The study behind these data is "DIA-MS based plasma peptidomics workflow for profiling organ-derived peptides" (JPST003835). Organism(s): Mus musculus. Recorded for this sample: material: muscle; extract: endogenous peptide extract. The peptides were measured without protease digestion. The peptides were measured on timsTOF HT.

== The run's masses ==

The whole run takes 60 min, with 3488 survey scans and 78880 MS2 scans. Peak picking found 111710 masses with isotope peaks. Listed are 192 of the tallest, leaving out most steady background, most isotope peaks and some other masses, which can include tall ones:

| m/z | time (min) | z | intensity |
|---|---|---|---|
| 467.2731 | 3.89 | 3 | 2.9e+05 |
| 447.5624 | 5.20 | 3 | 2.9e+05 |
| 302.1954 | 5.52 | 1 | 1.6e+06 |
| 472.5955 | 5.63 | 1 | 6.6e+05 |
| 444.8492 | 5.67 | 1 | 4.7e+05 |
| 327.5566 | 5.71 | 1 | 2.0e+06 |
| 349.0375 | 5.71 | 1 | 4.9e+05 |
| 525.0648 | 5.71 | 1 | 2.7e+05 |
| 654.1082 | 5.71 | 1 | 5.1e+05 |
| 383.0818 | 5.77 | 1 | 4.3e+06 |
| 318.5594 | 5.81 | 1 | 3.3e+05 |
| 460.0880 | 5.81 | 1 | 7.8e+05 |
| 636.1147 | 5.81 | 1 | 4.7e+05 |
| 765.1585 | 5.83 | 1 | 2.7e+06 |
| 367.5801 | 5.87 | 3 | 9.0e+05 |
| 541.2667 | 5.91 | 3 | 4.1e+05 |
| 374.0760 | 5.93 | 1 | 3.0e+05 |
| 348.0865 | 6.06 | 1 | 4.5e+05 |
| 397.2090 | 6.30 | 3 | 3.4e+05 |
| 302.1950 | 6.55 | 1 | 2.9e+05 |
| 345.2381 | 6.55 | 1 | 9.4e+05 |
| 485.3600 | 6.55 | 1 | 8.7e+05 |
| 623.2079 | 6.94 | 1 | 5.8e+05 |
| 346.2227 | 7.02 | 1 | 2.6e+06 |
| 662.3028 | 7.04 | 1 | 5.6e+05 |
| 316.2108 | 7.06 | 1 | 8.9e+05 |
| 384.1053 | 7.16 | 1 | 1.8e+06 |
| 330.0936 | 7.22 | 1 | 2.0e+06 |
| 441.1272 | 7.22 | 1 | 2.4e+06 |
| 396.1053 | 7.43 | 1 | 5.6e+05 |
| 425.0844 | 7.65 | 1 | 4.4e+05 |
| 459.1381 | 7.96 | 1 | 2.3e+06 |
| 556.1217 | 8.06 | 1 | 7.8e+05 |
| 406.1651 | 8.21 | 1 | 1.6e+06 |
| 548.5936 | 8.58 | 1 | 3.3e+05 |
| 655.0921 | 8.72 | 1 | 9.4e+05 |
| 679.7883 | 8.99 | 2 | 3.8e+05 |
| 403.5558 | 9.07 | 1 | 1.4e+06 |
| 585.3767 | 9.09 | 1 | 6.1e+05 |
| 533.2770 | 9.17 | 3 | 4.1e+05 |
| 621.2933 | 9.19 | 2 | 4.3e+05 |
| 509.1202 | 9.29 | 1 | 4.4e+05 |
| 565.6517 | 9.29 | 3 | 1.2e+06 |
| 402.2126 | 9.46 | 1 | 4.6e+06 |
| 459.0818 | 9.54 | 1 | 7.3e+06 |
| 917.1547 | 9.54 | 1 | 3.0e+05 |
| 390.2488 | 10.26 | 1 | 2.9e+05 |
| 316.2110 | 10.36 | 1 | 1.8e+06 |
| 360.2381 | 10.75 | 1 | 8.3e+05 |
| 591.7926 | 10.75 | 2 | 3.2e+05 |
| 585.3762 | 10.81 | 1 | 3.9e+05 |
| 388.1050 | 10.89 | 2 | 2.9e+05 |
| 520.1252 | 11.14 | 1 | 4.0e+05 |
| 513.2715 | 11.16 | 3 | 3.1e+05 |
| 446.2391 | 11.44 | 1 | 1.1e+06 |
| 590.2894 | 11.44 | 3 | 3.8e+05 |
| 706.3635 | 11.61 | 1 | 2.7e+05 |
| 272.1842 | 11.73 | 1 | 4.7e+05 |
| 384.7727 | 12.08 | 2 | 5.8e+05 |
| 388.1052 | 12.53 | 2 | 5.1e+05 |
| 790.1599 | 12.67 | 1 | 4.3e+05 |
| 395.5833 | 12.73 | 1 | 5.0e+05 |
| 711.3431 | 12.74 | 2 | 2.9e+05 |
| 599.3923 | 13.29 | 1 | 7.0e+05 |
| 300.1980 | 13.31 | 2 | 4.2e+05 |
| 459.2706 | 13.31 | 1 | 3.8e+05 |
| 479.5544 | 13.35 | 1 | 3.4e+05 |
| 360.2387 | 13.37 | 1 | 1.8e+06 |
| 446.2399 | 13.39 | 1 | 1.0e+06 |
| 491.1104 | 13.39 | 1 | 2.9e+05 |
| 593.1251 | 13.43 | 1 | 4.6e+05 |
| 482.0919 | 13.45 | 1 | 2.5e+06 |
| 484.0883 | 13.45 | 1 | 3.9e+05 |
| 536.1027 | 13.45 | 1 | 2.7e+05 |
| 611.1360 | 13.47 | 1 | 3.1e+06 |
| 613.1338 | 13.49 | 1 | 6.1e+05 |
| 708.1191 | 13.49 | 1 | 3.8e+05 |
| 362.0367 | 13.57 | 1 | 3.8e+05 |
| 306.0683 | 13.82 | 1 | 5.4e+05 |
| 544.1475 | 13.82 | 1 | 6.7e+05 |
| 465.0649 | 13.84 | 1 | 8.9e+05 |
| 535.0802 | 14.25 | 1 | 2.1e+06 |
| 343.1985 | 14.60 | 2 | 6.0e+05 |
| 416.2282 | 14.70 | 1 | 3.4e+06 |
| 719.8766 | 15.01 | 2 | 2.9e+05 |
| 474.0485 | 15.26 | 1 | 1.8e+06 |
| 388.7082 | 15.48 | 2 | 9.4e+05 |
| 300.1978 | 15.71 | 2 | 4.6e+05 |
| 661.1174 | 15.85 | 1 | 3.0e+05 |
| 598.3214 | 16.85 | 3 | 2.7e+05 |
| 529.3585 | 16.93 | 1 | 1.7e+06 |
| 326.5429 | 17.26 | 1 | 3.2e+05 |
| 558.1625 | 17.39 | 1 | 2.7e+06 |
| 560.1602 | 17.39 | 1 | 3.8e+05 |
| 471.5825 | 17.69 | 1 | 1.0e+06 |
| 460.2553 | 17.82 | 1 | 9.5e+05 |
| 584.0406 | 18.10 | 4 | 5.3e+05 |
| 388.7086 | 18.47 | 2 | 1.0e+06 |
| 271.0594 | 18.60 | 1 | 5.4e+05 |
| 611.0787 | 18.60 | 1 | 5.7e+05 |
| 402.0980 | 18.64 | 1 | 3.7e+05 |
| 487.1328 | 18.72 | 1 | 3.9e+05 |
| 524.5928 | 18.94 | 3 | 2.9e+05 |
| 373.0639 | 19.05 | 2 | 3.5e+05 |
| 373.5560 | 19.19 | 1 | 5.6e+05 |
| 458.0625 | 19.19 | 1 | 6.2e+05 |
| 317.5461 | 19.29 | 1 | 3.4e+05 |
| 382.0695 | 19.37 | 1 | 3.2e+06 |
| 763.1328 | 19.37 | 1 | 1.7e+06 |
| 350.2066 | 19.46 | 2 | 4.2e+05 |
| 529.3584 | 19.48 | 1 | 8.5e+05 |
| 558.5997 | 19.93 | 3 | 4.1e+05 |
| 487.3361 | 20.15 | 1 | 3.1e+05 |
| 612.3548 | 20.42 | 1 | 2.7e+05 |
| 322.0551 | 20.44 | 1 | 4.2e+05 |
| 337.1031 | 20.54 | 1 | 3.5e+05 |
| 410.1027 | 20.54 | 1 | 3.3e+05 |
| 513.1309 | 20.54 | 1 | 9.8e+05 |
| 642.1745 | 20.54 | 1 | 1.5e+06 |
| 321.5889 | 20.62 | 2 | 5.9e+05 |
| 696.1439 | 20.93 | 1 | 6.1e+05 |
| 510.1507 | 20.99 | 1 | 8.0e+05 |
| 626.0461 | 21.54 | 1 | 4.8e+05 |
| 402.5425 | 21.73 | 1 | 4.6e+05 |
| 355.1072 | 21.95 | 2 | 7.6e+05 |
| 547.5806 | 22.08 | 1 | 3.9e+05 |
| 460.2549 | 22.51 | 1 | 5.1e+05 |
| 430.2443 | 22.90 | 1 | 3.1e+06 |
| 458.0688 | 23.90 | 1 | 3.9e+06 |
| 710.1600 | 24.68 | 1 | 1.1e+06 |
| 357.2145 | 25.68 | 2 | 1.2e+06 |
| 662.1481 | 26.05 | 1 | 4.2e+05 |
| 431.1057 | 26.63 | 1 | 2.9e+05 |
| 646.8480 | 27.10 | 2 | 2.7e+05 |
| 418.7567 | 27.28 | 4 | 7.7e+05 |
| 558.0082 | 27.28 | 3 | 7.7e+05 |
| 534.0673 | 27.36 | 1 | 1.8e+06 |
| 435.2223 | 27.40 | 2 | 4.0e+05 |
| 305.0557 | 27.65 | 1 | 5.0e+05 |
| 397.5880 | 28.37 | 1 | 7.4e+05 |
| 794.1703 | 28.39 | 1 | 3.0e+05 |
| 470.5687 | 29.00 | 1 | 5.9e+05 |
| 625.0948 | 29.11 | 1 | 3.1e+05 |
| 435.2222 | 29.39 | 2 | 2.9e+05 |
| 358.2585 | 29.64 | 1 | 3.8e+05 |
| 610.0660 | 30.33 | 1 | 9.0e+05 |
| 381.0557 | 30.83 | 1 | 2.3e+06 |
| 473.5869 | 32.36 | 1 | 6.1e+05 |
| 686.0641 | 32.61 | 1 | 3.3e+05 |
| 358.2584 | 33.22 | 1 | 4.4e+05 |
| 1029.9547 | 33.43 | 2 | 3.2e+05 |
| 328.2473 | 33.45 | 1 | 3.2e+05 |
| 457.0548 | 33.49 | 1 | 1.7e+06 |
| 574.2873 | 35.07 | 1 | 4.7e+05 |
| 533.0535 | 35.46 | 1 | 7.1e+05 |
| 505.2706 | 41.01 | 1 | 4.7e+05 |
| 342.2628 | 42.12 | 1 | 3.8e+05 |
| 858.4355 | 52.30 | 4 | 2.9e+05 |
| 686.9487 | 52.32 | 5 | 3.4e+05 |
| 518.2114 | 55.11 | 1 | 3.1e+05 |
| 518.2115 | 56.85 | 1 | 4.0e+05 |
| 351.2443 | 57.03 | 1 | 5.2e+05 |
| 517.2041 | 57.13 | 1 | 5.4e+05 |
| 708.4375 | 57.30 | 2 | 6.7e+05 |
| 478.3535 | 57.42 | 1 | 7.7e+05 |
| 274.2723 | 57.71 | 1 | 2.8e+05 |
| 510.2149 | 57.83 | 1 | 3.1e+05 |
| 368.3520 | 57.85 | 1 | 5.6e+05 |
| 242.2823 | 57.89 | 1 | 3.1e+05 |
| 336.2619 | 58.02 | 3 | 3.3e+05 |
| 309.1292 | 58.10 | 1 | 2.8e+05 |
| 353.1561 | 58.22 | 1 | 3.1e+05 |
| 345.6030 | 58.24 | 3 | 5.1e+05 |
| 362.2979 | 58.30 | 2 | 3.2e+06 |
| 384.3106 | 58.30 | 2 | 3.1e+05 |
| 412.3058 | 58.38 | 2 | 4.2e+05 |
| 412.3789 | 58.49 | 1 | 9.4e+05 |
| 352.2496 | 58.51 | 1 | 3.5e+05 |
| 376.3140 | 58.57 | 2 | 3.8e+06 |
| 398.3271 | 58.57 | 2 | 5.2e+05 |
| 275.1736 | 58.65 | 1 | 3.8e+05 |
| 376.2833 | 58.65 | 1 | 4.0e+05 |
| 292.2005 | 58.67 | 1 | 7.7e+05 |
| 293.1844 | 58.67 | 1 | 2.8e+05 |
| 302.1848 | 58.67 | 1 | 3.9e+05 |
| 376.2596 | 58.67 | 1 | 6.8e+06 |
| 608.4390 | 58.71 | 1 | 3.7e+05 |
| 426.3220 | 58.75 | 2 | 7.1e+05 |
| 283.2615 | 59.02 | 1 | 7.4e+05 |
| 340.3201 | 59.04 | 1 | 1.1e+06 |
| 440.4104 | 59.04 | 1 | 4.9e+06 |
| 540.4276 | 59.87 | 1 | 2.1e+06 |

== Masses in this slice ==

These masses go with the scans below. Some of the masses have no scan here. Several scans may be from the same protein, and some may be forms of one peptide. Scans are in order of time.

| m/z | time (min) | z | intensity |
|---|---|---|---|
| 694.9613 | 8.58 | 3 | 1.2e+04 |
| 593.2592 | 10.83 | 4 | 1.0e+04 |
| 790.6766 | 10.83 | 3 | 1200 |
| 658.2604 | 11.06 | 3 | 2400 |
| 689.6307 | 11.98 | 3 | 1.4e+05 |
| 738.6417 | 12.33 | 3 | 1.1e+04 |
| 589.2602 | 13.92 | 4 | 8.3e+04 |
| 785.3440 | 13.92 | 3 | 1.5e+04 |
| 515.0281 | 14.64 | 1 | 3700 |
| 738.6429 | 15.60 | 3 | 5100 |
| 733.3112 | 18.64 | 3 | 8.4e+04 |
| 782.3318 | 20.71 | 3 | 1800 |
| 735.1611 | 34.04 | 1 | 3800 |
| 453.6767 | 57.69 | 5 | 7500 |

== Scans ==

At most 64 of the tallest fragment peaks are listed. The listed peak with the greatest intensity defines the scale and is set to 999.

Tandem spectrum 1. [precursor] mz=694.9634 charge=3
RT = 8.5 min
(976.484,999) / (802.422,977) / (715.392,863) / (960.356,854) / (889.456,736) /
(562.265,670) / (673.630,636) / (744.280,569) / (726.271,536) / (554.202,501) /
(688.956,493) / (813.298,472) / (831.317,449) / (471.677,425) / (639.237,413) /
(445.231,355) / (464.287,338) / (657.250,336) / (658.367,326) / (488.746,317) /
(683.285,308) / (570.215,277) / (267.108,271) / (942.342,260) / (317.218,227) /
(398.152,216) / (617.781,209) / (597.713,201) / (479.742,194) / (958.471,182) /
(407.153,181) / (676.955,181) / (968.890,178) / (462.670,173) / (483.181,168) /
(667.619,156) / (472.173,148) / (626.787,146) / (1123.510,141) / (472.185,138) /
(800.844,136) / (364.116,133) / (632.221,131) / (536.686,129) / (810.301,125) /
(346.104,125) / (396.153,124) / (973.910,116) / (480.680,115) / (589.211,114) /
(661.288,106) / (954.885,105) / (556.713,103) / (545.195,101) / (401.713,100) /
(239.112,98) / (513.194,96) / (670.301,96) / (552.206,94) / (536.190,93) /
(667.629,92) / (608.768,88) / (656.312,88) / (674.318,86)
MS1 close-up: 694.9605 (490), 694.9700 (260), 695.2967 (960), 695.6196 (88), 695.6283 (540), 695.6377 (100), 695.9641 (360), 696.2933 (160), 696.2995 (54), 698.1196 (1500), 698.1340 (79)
What each peak is: 317.218 (y3), 464.287 (y4), 658.367 (y6), 715.392 (y7), 802.422 (y8), 401.713 (y8++), 889.456 (y9), 445.231 (y9++), 976.484 (y10), 488.746 (y10++), 1123.510 (y11), 562.265 (y11++), 626.787 (y12++), 670.301 (y13++), 800.844 (y16++), 267.108 (b2), 396.153 (b3), 483.181 (b4), 570.215 (b5), 657.250 (b6), 744.280 (b7), 831.317 (b8), 960.356 (b9), 480.680 (b9++), 554.202 (b10++), 597.713 (b11++), 810.301 (b16++), 968.890 (b19++), 958.471 (y10-H2O), 479.742 (y10-H2O++), 617.781 (y12-H2O++), 661.288 (y13-H2O++), 552.206 (b5-H2O), 639.237 (b6-H2O), 726.271 (b7-H2O), 813.298 (b8-H2O), 407.153 (b8-H2O++), 942.342 (b9-H2O), 471.677 (b9-H2O++), 545.195 (b10-H2O++), 632.221 (b12-H2O++), 239.112 (a2), 673.630 (precursor-CH4SO+++), 688.956 (precursor-H2O+++), 364.116 (internal SEM[Oxidation])
Call: HEESSSSSEM[Oxidation]SSSGGHFGLK (confidence 0.99)
Source protein: Seminal vesicle secretory protein 5 (Svs5, P30933)

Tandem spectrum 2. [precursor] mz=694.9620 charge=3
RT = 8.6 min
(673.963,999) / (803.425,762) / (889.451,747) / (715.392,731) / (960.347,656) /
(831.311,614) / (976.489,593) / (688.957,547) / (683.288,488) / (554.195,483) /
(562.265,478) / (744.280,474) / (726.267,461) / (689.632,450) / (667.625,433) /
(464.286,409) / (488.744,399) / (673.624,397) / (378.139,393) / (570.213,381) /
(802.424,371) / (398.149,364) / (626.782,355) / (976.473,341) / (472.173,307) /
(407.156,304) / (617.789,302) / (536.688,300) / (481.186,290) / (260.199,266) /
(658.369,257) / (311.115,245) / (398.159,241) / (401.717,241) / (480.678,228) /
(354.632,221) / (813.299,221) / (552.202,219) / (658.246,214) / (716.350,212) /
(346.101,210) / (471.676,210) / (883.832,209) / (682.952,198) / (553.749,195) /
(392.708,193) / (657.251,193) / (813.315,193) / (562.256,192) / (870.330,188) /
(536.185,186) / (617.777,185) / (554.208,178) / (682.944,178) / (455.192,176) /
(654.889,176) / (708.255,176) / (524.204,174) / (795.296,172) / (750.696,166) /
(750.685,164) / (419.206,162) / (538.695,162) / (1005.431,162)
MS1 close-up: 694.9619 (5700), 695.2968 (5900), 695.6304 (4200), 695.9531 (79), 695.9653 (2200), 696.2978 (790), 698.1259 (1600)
Same precursor as scan 1 and at about the same time. The peaks in common include that scan's y7, y8, y8++, y9, y10, y10++, y11++ and y12++.
What each peak is: 260.199 (y2), 464.286 (y4), 658.369 (y6), 715.392 (y7), 802.424 (y8), 401.717 (y8++), 889.451 (y9), 976.489 (y10), 488.744 (y10++), 562.265 (y11++), 626.782 (y12++), 570.213 (b5), 657.251 (b6), 744.280 (b7), 831.311 (b8), 960.347 (b9), 480.678 (b9++), 554.195 (b10++), 883.832 (b17++), 392.708 (y8-H2O++), 553.749 (y11-NH3++), 617.777 (y12-H2O++), 378.139 (b3-H2O), 552.202 (b5-H2O), 726.267 (b7-H2O), 813.299 (b8-H2O), 407.156 (b8-H2O++), 471.676 (b9-H2O++), 673.624 (precursor-CH4SO+++), 688.957 (precursor-H2O+++)
Call: HEESSSSSEM[Oxidation]SSSGGHFGLK (confidence 0.99)
Source protein: Seminal vesicle secretory protein 5 (Svs5, P30933)

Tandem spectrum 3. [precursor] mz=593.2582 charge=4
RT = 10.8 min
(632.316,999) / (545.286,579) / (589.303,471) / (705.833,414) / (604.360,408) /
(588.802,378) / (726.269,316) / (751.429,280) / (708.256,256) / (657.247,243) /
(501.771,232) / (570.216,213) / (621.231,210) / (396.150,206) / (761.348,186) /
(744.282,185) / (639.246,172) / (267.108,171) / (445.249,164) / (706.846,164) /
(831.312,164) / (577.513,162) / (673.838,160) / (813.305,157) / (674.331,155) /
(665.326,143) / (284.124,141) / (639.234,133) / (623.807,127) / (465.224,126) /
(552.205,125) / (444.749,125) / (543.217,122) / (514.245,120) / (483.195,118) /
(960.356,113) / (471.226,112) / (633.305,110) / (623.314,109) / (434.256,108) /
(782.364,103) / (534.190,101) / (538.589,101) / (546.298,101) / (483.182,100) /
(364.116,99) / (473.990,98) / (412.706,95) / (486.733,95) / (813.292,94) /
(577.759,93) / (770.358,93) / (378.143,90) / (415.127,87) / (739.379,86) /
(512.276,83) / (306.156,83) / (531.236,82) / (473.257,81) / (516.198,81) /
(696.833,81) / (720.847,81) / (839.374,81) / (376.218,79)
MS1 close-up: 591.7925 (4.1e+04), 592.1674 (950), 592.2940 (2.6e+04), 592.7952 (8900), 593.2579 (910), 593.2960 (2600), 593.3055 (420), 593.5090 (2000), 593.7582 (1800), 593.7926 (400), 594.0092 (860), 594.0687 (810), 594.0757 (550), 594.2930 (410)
Relative to scan 1, this peptide measures about 287.14 Da heavier. Recurring here: scan 1's b2, b3, b4, b5, b6, b7, b8 and b9. Moved by the same mass, divided by the ion's charge: that scan's y3 to 604.360 (y5 here), y4 to 751.429 (y6 here), y8++ to 545.286 (y10++ here), y9++ to 588.802 (y11++ here), y10++ to 632.316 (y12++ here).
What each peak is: 306.156 (y2), 434.256 (y3), 604.360 (y5), 751.429 (y6), 376.218 (y6++), 444.749 (y7++), 473.257 (y8++), 501.771 (y9++), 545.286 (y10++), 588.802 (y11++), 632.316 (y12++), 705.833 (y13++), 770.358 (y14++), 267.108 (b2), 396.150 (b3), 483.182 (b4), 570.216 (b5), 657.247 (b6), 744.282 (b7), 831.312 (b8), 960.356 (b9), 623.314 (y12-H2O++), 623.807 (y12-NH3++), 673.838 (y13-CH4SO++), 696.833 (y13-H2O++), 761.348 (y14-H2O++), 378.143 (b3-H2O), 552.205 (b5-H2O), 639.234 (b6-H2O), 726.269 (b7-H2O), 813.305 (b8-H2O), 364.116 (internal SEM[Oxidation]), 589.303 (y11++ M+1)
Call: HEESSSSSEM[Oxidation]SSSGGHFGLKMR (confidence 0.99)
Source protein: Seminal vesicle secretory protein 5 (Svs5, P30933)

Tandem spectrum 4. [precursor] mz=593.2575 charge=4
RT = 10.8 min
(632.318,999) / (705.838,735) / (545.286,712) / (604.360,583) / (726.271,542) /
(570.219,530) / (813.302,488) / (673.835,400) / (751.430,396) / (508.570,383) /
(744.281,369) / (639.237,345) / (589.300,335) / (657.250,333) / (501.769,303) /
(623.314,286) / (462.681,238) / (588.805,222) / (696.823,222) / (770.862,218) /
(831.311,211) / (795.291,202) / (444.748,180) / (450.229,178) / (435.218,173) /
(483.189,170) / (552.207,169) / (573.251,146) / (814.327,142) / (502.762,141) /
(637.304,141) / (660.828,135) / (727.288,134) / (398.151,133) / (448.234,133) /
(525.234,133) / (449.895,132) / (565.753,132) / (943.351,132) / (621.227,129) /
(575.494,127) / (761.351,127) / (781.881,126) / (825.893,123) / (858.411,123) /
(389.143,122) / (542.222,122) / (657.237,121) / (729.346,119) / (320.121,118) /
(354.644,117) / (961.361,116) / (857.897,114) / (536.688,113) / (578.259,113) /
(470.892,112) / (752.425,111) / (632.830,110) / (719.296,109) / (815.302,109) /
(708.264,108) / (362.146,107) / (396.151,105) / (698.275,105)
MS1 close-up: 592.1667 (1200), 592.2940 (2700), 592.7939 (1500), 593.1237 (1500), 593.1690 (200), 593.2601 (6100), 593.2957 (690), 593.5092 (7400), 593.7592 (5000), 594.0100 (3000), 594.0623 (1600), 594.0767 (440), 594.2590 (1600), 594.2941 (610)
The same precursor as scan 3 and at about the same time. Recurring here: scan 3's y5, y6, y7++, y9++, y10++, y11++, y12++ and y13++.
What each peak is: 604.360 (y5), 751.430 (y6), 444.748 (y7++), 501.769 (y9++), 545.286 (y10++), 588.805 (y11++), 632.318 (y12++), 705.838 (y13++), 470.892 (y13+++), 396.151 (b3), 483.189 (b4), 570.219 (b5), 657.250 (b6), 744.281 (b7), 831.311 (b8), 623.314 (y12-H2O++), 673.835 (y13-CH4SO++), 696.823 (y13-H2O++), 761.351 (y14-H2O++), 552.207 (b5-H2O), 639.237 (b6-H2O), 320.121 (b6-H2O++), 726.271 (b7-H2O), 813.302 (b8-H2O), 542.222 (a5)
Call: HEESSSSSEM[Oxidation]SSSGGHFGLKMR (confidence 0.99)
Source protein: Seminal vesicle secretory protein 5 (Svs5, P30933)

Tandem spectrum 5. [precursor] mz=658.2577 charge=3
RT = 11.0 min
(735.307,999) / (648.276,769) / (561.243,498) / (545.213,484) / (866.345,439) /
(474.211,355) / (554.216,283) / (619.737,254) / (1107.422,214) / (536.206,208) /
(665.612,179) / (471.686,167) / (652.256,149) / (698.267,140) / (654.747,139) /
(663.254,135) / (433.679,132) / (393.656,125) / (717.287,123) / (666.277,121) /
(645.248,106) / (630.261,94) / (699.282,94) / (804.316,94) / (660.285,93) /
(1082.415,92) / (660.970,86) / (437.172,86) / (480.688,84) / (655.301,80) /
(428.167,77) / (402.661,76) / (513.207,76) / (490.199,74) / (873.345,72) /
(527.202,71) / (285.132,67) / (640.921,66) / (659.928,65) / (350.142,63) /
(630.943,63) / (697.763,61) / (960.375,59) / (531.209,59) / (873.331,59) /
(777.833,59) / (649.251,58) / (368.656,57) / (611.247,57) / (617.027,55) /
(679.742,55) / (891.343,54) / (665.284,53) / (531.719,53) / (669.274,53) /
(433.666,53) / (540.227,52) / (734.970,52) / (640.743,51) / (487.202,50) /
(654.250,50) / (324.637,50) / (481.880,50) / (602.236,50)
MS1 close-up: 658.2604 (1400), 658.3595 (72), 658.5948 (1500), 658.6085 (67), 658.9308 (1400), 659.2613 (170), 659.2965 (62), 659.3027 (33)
What each peak is: 474.211 (y5), 561.243 (y6), 648.276 (y7), 324.637 (y7++), 735.307 (y8), 866.345 (y9), 433.679 (y9++), 1082.415 (y11), 285.132 (b2), 630.261 (b5), 717.287 (b6), 804.316 (b7), 402.661 (b7++), 891.343 (b8), 1107.422 (b10), 554.216 (b10++), 619.737 (b11++), 663.254 (b12++), 699.282 (b6-H2O), 350.142 (b6-H2O++), 393.656 (b7-H2O++), 873.331 (b8-H2O), 437.172 (b8-H2O++), 960.375 (b9-H2O), 480.688 (b9-H2O++), 545.213 (b10-H2O++), 654.250 (b12-H2O++), 697.763 (b13-H2O++), 652.256 (precursor-H2O+++)
Call: FHEESSSSSEMSSSGGHFG (confidence 0.99)
Source protein: Seminal vesicle secretory protein 5 (Svs5, P30933)

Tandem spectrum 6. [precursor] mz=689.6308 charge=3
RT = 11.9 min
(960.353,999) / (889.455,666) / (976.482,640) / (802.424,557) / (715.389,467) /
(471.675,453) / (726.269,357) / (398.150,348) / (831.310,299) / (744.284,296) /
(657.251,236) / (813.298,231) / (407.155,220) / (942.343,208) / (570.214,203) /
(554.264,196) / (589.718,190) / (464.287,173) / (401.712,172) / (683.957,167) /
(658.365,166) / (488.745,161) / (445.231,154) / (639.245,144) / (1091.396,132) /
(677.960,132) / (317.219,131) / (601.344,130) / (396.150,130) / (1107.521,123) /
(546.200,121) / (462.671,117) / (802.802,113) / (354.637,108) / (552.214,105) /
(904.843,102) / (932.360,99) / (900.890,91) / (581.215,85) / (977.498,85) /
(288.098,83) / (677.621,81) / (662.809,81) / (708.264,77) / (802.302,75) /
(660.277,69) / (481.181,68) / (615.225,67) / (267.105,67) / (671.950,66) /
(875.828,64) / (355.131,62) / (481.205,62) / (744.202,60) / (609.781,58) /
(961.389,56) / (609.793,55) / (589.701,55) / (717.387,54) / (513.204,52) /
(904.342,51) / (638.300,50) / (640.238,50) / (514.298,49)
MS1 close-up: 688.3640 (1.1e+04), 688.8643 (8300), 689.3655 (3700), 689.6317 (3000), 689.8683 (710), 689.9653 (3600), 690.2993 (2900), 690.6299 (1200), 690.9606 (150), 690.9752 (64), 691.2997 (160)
Against scan 2, this peptide measures about 15.99 Da lighter. Recurring here: that scan's y4, y6, y7, y8, y8++, y9, y10 and y10++. Shifted by that mass, divided by the ion's charge: that scan's b10++ to 546.200, b17++ to 875.828, y11++ to 554.264.
What each peak is: 317.219 (y3), 464.287 (y4), 601.344 (y5), 658.365 (y6), 715.389 (y7), 802.424 (y8), 401.712 (y8++), 889.455 (y9), 445.231 (y9++), 976.482 (y10), 488.745 (y10++), 1107.521 (y11), 554.264 (y11++), 900.890 (y18++), 267.105 (b2), 396.150 (b3), 570.214 (b5), 657.251 (b6), 744.284 (b7), 831.310 (b8), 960.353 (b9), 1091.396 (b10), 546.200 (b10++), 589.718 (b11++), 802.302 (b16++), 875.828 (b17++), 904.342 (b18++), 609.781 (y12-H2O++), 552.214 (b5-H2O), 639.245 (b6-H2O), 726.269 (b7-H2O), 813.298 (b8-H2O), 407.155 (b8-H2O++), 942.343 (b9-H2O), 471.675 (b9-H2O++), 932.360 (a9), 683.957 (precursor-NH3+++), 802.802 (b16++ M+1), 904.843 (b18++ M+1)
Call: HEESSSSSEMSSSGGHFGLK (confidence 0.99)
Source protein: Seminal vesicle secretory protein 5 (Svs5, P30933)

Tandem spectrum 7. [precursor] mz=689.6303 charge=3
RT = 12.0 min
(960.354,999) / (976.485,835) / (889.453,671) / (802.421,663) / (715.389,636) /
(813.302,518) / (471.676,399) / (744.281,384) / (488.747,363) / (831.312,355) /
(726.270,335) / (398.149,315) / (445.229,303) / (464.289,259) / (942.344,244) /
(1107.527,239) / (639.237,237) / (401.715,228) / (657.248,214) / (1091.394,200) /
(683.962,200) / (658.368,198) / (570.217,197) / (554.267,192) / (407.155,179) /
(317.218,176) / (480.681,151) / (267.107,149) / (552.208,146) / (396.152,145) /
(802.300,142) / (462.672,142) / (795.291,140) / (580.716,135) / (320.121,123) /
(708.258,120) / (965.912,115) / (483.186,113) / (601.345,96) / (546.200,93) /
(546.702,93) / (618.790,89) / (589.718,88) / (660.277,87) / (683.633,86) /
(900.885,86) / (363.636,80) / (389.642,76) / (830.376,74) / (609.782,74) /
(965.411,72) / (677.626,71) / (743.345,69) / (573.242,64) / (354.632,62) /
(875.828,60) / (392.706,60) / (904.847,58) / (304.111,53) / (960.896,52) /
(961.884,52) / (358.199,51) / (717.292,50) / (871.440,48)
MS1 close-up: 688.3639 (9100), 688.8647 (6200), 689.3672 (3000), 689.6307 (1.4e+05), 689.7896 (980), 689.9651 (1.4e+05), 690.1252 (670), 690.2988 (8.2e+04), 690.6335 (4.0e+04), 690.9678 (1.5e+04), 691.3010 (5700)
The same precursor as scan 6 and at about the same time. Recurring here: that scan's y8++, y9, y9++, y10, y10++, y11, y11++ and y18++.
What each peak is: 317.218 (y3), 464.289 (y4), 601.345 (y5), 658.368 (y6), 715.389 (y7), 358.199 (y7++), 802.421 (y8), 401.715 (y8++), 889.453 (y9), 445.229 (y9++), 976.485 (y10), 488.747 (y10++), 1107.527 (y11), 554.267 (y11++), 618.790 (y12++), 900.885 (y18++), 965.411 (y19++), 267.107 (b2), 396.152 (b3), 483.186 (b4), 570.217 (b5), 657.248 (b6), 744.281 (b7), 831.312 (b8), 960.354 (b9), 480.681 (b9++), 1091.394 (b10), 546.200 (b10++), 589.718 (b11++), 802.300 (b16++), 875.828 (b17++), 960.896 (b19++), 392.706 (y8-H2O++), 871.440 (y9-H2O), 609.782 (y12-H2O++), 552.208 (b5-H2O), 639.237 (b6-H2O), 320.121 (b6-H2O++), 726.270 (b7-H2O), 363.636 (b7-H2O++), 813.302 (b8-H2O), 407.155 (b8-H2O++), 942.344 (b9-H2O), 471.676 (b9-H2O++), 580.716 (b11-H2O++), 546.702 (b10++ M+1), 965.912 (y19++ M+1)
Call: HEESSSSSEMSSSGGHFGLK (confidence 0.99)
Source protein: Seminal vesicle secretory protein 5 (Svs5, P30933)

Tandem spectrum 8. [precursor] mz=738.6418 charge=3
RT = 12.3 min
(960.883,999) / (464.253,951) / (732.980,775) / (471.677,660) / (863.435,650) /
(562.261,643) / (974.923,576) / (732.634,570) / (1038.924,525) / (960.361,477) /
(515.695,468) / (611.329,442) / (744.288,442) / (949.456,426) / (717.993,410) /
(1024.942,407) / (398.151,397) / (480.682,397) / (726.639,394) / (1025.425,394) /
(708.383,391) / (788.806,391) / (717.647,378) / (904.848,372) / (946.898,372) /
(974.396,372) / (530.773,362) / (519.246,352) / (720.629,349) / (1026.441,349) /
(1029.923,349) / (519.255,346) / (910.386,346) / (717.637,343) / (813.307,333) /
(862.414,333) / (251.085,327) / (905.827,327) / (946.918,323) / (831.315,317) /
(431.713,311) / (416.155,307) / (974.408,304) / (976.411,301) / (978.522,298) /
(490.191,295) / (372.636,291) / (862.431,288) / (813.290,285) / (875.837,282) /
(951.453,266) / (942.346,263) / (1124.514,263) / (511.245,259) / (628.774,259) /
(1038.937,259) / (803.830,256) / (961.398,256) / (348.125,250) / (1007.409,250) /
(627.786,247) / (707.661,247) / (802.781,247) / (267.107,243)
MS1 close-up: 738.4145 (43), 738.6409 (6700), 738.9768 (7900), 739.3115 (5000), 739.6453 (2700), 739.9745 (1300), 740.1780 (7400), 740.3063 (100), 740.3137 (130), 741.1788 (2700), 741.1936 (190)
Against scan 1, this peptide measures about 131.04 Da heavier. Shared peaks include scan 1's b2, b7, b8, b9 and b9++. Moved by the same mass, divided by the ion's charge: that scan's b16++ to 875.837 (b17++ here), y11++ to 627.786 (y12++ here).
What each peak is: 464.253 (y4), 611.329 (y5), 862.431 (y8), 431.713 (y8++), 949.456 (y9), 562.261 (y11++), 627.786 (y12++), 974.408 (y19++), 1038.924 (y20++), 267.107 (b2), 744.288 (b7), 831.315 (b8), 416.155 (b8++), 960.361 (b9), 480.682 (b9++), 875.837 (b17++), 960.883 (b19++), 1024.942 (b20++), 1029.923 (y20-H2O++), 813.307 (b8-H2O), 942.346 (b9-H2O), 471.677 (b9-H2O++), 732.634 (precursor-H2O+++), 732.980 (precursor-NH3+++), 348.125 (internal SEM)
Call: HEESSSSSEMSSSGGHFGLKM[Oxidation] (confidence 0.99)
Source protein: Seminal vesicle secretory protein 5 (Svs5, P30933)

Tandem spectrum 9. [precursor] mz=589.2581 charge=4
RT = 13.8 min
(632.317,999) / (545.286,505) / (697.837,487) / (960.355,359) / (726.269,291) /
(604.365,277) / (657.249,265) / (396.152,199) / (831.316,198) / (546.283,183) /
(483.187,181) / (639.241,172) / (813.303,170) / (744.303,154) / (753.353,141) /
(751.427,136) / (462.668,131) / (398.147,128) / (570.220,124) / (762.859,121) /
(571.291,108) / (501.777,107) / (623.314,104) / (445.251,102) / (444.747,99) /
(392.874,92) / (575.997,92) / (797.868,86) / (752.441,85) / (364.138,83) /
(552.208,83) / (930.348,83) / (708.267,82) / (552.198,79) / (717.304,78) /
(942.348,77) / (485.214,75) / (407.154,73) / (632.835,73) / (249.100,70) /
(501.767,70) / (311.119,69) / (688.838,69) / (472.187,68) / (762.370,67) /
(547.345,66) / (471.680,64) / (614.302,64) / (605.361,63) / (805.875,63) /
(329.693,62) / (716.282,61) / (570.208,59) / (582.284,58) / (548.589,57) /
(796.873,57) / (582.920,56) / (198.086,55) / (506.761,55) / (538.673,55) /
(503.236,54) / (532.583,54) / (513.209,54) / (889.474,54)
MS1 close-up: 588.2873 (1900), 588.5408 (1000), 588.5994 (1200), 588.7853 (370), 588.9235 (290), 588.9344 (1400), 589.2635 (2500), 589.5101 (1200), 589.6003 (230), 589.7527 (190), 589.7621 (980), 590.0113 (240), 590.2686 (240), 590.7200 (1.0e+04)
Relative to scan 4, the neutral mass is about 16.00 Da lighter. Recurring here: scan 4's b6, b8, y5, y6, y7++, y9++, y10++ and y12++. Shifted by that mass, divided by the ion's charge: scan 4's y13++ to 697.837.
What each peak is: 547.345 (y4), 604.365 (y5), 751.427 (y6), 444.747 (y7++), 501.767 (y9++), 545.286 (y10++), 392.874 (y11+++), 632.317 (y12++), 697.837 (y13++), 762.370 (y14++), 805.875 (y15++), 396.152 (b3), 483.187 (b4), 570.220 (b5), 657.249 (b6), 831.316 (b8), 960.355 (b9), 623.314 (y12-H2O++), 688.838 (y13-H2O++), 753.353 (y14-H2O++), 796.873 (y15-H2O++), 249.100 (b2-H2O), 552.208 (b5-H2O), 639.241 (b6-H2O), 726.269 (b7-H2O), 813.303 (b8-H2O), 407.154 (b8-H2O++), 942.348 (b9-H2O), 471.680 (b9-H2O++), 445.251 (y7++ M+1)
Call: HEESSSSSEMSSSGGHFGLKMR (confidence 0.99)
Source protein: Seminal vesicle secretory protein 5 (Svs5, P30933)

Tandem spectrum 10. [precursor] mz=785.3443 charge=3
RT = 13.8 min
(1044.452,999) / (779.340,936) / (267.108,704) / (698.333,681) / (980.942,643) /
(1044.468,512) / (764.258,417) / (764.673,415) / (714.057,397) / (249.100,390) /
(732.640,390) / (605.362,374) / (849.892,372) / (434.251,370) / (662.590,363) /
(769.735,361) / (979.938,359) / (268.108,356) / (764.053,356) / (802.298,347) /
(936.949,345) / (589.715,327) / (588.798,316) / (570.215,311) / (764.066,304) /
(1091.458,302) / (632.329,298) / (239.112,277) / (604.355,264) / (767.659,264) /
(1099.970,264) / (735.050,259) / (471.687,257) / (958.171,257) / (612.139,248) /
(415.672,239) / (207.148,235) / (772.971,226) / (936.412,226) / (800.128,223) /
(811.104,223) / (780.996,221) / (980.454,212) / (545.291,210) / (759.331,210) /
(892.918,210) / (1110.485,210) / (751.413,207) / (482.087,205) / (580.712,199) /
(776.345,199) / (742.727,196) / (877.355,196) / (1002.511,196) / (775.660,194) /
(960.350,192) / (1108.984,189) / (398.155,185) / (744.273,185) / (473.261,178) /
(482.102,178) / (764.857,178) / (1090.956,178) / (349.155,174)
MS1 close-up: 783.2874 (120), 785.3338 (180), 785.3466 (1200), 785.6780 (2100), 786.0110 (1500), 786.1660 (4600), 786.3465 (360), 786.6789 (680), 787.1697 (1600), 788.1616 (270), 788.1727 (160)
The same neutral mass as scan 9, at another charge and at about the same time. Recurring here: scan 9's b5, b9, y5, y10++ and y12++.
What each peak is: 434.251 (y3), 604.355 (y5), 473.261 (y8++), 1002.511 (y9), 545.291 (y10++), 588.798 (y11++), 632.329 (y12++), 892.918 (y17++), 936.412 (y18++), 979.938 (y19++), 1044.452 (y20++), 1108.984 (y21++), 267.108 (b2), 570.215 (b5), 744.273 (b7), 960.350 (b9), 589.715 (b11++), 802.298 (b16++), 1099.970 (y21-H2O++), 249.100 (b2-H2O), 580.712 (b11-H2O++), 239.112 (a2), 779.340 (precursor-H2O+++)
Call: HEESSSSSEMSSSGGHFGLKMR (confidence 0.99)
Source protein: Seminal vesicle secretory protein 5 (Svs5, P30933)

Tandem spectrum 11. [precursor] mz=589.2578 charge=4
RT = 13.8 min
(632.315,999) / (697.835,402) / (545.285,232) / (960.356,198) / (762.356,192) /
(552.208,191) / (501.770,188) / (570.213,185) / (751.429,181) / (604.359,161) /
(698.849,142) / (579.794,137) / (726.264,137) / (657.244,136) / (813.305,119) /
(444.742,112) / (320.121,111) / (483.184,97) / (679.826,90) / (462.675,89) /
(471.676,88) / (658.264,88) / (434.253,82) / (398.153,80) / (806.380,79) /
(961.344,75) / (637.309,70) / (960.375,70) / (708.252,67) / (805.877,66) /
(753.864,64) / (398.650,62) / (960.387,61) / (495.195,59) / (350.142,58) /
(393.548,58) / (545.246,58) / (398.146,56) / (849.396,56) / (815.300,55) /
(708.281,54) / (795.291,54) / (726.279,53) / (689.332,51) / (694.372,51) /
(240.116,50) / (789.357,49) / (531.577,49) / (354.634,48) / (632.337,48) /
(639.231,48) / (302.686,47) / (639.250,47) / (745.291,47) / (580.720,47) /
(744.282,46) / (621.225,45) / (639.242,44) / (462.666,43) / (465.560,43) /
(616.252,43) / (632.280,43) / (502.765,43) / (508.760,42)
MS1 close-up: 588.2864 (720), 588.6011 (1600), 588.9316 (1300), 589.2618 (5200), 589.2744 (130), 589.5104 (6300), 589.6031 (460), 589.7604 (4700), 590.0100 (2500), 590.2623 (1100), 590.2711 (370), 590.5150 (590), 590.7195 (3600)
Same precursor as scan 9 and at about the same time. Recurring here: that scan's y6, y7++, y9++, y10++, y12++, y13++, y14++ and y15++.
What each peak is: 434.253 (y3), 604.359 (y5), 302.686 (y5++), 751.429 (y6), 444.742 (y7++), 501.770 (y9++), 545.285 (y10++), 632.315 (y12++), 697.835 (y13++), 465.560 (y13+++), 762.356 (y14++), 805.877 (y15++), 849.396 (y16++), 483.184 (b4), 570.213 (b5), 657.244 (b6), 744.282 (b7), 960.356 (b9), 579.794 (y11-H2O++), 689.332 (y13-NH3++), 552.208 (b5-H2O), 639.242 (b6-H2O), 320.121 (b6-H2O++), 726.264 (b7-H2O), 813.305 (b8-H2O), 471.676 (b9-H2O++), 580.720 (b11-H2O++), 806.380 (y15++ M+1)
Call: HEESSSSSEMSSSGGHFGLKMR (confidence 0.99)
Source protein: Seminal vesicle secretory protein 5 (Svs5, P30933)

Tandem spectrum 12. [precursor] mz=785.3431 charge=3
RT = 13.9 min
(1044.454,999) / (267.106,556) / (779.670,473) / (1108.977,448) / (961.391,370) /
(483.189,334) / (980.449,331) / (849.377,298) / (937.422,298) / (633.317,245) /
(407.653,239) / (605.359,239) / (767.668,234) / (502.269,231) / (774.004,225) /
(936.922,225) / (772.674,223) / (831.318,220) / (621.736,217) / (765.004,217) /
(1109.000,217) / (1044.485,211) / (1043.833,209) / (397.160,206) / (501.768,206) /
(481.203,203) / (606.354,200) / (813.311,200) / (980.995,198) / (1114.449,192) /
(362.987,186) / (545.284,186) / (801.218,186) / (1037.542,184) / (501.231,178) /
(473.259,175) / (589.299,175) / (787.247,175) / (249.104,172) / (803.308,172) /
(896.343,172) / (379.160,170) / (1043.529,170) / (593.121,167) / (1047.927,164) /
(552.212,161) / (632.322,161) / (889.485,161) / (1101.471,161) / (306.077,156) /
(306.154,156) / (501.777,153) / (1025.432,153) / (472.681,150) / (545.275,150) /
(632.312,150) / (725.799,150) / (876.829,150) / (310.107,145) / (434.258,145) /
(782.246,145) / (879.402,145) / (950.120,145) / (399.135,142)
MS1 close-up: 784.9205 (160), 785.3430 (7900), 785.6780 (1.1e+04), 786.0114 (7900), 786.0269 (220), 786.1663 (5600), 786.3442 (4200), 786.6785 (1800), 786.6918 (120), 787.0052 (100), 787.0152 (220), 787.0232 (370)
Same precursor as scan 10 and at about the same time. The peaks in common include that scan's b2, y3, y8++, y10++, y20++ and y21++.
What each peak is: 306.154 (y2), 434.258 (y3), 473.259 (y8++), 501.768 (y9++), 545.284 (y10++), 632.312 (y12++), 849.377 (y16++), 1044.454 (y20++), 1108.977 (y21++), 267.106 (b2), 483.189 (b4), 831.318 (b8), 552.212 (b5-H2O), 813.311 (b8-H2O), 779.670 (precursor-NH3+++), 502.269 (y9++ M+1)
Call: HEESSSSSEMSSSGGHFGLKMR (confidence 0.99)
Source protein: Seminal vesicle secretory protein 5 (Svs5, P30933)

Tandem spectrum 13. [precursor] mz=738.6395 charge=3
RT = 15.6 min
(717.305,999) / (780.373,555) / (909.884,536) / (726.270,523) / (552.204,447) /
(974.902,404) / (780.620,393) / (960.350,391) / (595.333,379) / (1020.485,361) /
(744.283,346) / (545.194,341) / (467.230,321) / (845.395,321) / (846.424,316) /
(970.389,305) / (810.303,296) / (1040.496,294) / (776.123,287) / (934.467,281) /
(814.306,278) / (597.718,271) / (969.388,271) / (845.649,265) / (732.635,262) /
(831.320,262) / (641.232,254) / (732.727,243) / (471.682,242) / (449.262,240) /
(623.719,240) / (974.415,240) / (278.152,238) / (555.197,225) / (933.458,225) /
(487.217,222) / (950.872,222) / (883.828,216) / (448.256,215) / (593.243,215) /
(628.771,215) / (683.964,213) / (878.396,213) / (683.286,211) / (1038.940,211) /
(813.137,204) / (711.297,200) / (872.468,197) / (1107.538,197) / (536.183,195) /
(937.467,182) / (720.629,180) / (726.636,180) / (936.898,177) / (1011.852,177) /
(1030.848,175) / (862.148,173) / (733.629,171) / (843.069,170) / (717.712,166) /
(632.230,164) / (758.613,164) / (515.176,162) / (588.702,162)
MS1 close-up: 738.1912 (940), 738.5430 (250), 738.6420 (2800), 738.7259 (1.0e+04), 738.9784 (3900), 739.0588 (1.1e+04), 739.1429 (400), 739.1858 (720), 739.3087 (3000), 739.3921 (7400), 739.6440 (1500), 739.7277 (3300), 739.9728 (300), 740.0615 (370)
Same precursor as scan 8, but 3 min later. A modification may sit on another residue here, which would move the fragments between the two sites. The peaks in common include that scan's b7, b8, b9, y19++ and y20++.
What each peak is: 278.152 (y2), 448.256 (y4), 595.333 (y5), 846.424 (y8), 933.458 (y9), 467.230 (y9++), 1020.485 (y10), 1107.538 (y11), 909.884 (y18++), 974.415 (y19++), 1038.940 (y20++), 744.283 (b7), 831.320 (b8), 960.350 (b9), 597.718 (b11++), 641.232 (b12++), 810.303 (b16++), 883.828 (b17++), 683.286 (y13-H2O++), 552.204 (b5-H2O), 726.270 (b7-H2O), 471.682 (b9-H2O++), 545.194 (b10-H2O++), 588.702 (b11-H2O++), 632.230 (b12-H2O++), 717.305 (precursor-CH4SO+++), 732.635 (precursor-H2O+++)
Call: HEESSSSSEM[Oxidation]SSSGGHFGLKM (confidence 0.99)
Source protein: Seminal vesicle secretory protein 5 (Svs5, P30933)

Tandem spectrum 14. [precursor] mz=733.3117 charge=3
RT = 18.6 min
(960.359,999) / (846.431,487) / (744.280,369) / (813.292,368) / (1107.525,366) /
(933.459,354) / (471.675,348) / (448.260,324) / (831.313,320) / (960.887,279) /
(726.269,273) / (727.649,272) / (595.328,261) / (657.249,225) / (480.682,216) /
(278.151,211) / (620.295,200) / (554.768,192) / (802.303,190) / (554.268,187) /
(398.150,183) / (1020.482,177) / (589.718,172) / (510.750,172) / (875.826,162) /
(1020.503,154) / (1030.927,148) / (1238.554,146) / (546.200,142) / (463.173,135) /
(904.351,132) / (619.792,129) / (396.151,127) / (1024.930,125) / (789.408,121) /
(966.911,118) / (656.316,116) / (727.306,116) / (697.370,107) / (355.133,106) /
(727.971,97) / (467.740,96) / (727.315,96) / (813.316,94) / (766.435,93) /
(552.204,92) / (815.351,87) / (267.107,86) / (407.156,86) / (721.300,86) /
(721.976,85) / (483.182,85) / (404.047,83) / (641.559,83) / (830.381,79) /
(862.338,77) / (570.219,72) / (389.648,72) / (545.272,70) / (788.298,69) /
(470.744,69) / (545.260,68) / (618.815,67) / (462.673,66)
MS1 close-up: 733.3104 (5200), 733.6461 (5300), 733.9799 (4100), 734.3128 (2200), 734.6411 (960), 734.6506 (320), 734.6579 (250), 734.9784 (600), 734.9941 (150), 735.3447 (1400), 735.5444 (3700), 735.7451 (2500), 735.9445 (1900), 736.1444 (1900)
Compared with scan 13, this peptide measures about 15.98 Da lighter. Recurring here: that scan's b9, y2, y4, y5, y8, y9, y10 and y11. Moved by the same mass, divided by the ion's charge: that scan's b11++ to 589.718, b16++ to 802.303, b17++ to 875.826, y20++ to 1030.927.
What each peak is: 278.151 (y2), 448.260 (y4), 595.328 (y5), 789.408 (y7), 846.431 (y8), 933.459 (y9), 1020.503 (y10), 510.750 (y10++), 1107.525 (y11), 554.268 (y11++), 1238.554 (y12), 619.792 (y12++), 1030.927 (y20++), 267.107 (b2), 396.151 (b3), 483.182 (b4), 570.219 (b5), 657.249 (b6), 744.280 (b7), 831.313 (b8), 960.359 (b9), 480.682 (b9++), 546.200 (b10++), 589.718 (b11++), 802.303 (b16++), 875.826 (b17++), 904.351 (b18++), 960.887 (b19++), 1024.930 (b20++), 545.260 (y11-H2O++), 552.204 (b5-H2O), 726.269 (b7-H2O), 813.292 (b8-H2O), 407.156 (b8-H2O++), 471.675 (b9-H2O++), 727.306 (precursor-H2O+++), 554.768 (y11++ M+1)
Call: HEESSSSSEMSSSGGHFGLKM (confidence 0.99)
Source protein: Seminal vesicle secretory protein 5 (Svs5, P30933)

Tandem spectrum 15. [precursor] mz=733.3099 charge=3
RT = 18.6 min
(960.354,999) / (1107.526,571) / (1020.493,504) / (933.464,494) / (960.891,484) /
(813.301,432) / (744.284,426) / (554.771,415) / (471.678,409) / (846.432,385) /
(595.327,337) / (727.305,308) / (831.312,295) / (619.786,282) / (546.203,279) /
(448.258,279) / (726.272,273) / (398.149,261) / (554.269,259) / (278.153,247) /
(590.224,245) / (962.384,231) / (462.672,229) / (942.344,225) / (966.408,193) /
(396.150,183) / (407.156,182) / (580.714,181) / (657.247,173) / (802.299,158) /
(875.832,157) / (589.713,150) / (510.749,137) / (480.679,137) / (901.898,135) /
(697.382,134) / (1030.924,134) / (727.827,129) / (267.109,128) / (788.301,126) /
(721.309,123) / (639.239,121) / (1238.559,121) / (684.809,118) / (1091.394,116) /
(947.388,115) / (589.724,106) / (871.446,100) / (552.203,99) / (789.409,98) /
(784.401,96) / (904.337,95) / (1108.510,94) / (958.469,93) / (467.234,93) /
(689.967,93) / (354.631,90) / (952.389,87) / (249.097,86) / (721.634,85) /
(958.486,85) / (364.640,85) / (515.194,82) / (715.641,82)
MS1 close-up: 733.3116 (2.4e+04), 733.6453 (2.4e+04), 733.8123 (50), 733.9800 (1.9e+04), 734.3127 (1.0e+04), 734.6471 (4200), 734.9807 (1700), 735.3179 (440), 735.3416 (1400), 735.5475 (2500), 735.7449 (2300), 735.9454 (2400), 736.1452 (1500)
The same precursor as scan 14 and at about the same time. The peaks in common include that scan's y9, y10, y10++, y11, y11++, y12, y12++ and y20++.
What each peak is: 278.153 (y2), 448.258 (y4), 595.327 (y5), 789.409 (y7), 846.432 (y8), 933.464 (y9), 467.234 (y9++), 1020.493 (y10), 510.749 (y10++), 1107.526 (y11), 554.269 (y11++), 1238.559 (y12), 619.786 (y12++), 727.827 (y14++), 901.898 (y18++), 966.408 (y19++), 1030.924 (y20++), 267.109 (b2), 396.150 (b3), 657.247 (b6), 744.284 (b7), 831.312 (b8), 960.354 (b9), 480.679 (b9++), 1091.394 (b10), 546.203 (b10++), 589.713 (b11++), 802.299 (b16++), 875.832 (b17++), 904.337 (b18++), 960.891 (b19++), 249.097 (b2-H2O), 552.203 (b5-H2O), 639.239 (b6-H2O), 726.272 (b7-H2O), 813.301 (b8-H2O), 407.156 (b8-H2O++), 942.344 (b9-H2O), 471.678 (b9-H2O++), 580.714 (b11-H2O++), 727.305 (precursor-H2O+++)
Call: HEESSSSSEMSSSGGHFGLKM (confidence 0.99)
Source protein: Seminal vesicle secretory protein 5 (Svs5, P30933)

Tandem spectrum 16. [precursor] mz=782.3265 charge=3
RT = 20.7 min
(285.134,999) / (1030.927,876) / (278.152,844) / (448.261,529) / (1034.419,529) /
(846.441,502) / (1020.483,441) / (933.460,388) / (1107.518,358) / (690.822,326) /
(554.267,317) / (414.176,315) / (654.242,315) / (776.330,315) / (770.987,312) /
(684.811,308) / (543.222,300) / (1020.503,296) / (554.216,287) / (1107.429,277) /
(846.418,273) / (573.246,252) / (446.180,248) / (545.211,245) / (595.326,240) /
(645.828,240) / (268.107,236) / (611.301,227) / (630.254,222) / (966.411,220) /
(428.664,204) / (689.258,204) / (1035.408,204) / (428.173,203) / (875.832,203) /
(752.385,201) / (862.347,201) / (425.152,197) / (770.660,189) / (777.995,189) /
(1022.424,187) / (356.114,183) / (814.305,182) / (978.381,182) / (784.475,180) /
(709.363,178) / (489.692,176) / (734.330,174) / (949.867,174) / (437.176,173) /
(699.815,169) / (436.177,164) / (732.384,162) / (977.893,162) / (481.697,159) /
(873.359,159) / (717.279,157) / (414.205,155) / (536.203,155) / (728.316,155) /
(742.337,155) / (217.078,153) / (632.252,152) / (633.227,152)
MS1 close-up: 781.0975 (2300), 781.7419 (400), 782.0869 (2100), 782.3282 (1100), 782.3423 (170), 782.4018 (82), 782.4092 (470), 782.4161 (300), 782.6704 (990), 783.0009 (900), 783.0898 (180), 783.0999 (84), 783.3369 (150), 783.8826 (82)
Against scan 14, this peptide measures about 147.04 Da heavier. Recurring here: scan 14's y4, y5, y8, y9, y10, y11, y11++ and y20++. Moved by the same mass, divided by the ion's charge: that scan's b5 to 717.279 (b6 here), b9 to 1107.429 (b10 here), b9++ to 554.216 (b10++ here), b16++ to 875.832 (b17++ here), b18++ to 977.893 (b19++ here).
What each peak is: 278.152 (y2), 448.261 (y4), 595.326 (y5), 732.384 (y6), 846.418 (y8), 933.460 (y9), 1020.483 (y10), 1107.518 (y11), 554.267 (y11++), 966.411 (y19++), 1030.927 (y20++), 285.134 (b2), 414.176 (b3), 543.222 (b4), 630.254 (b5), 717.279 (b6), 446.180 (b8++), 978.381 (b9), 489.692 (b9++), 1107.429 (b10), 554.216 (b10++), 875.832 (b17++), 977.893 (b19++), 1034.419 (b20++), 1022.424 (y20-NH3++), 437.176 (b8-H2O++), 545.211 (b10-H2O++), 654.242 (b12-H2O++), 776.330 (precursor-H2O+++)
Call: FHEESSSSSEMSSSGGHFGLKM (confidence 0.90)
Source protein: Seminal vesicle secretory protein 5 (Svs5, P30933)

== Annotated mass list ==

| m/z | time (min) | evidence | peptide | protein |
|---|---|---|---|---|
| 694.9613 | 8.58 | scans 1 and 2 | HEESSSSSEM[Oxidation]SSSGGHFGLK | Svs5 |
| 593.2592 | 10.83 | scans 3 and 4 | HEESSSSSEM[Oxidation]SSSGGHFGLKMR | Svs5 |
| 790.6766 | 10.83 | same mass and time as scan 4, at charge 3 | HEESSSSSEM[Oxidation]SSSGGHFGLKMR | Svs5 |
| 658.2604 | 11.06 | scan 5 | FHEESSSSSEMSSSGGHFG | Svs5 |
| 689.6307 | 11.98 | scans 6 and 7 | HEESSSSSEMSSSGGHFGLK | Svs5 |
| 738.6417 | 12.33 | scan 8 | HEESSSSSEMSSSGGHFGLKM[Oxidation] | Svs5 |
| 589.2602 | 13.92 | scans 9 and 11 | HEESSSSSEMSSSGGHFGLKMR | Svs5 |
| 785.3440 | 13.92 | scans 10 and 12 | HEESSSSSEMSSSGGHFGLKMR | Svs5 |
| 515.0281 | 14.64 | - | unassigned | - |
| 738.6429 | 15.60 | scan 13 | HEESSSSSEM[Oxidation]SSSGGHFGLKM | Svs5 |
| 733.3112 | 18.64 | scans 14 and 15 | HEESSSSSEMSSSGGHFGLKM | Svs5 |
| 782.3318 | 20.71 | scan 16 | FHEESSSSSEMSSSGGHFGLKM | Svs5 |
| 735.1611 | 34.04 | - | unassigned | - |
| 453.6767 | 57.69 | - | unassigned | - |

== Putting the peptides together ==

- Scans 1, 2, 3, 4, 5, 6, 7, 8, 9, 10, 11, 12, 13, 14, 15 and 16: 5 peptides of Seminal vesicle secretory protein 5 (Svs5, P30933). These scans cover residues 79-101 of its 122 residues.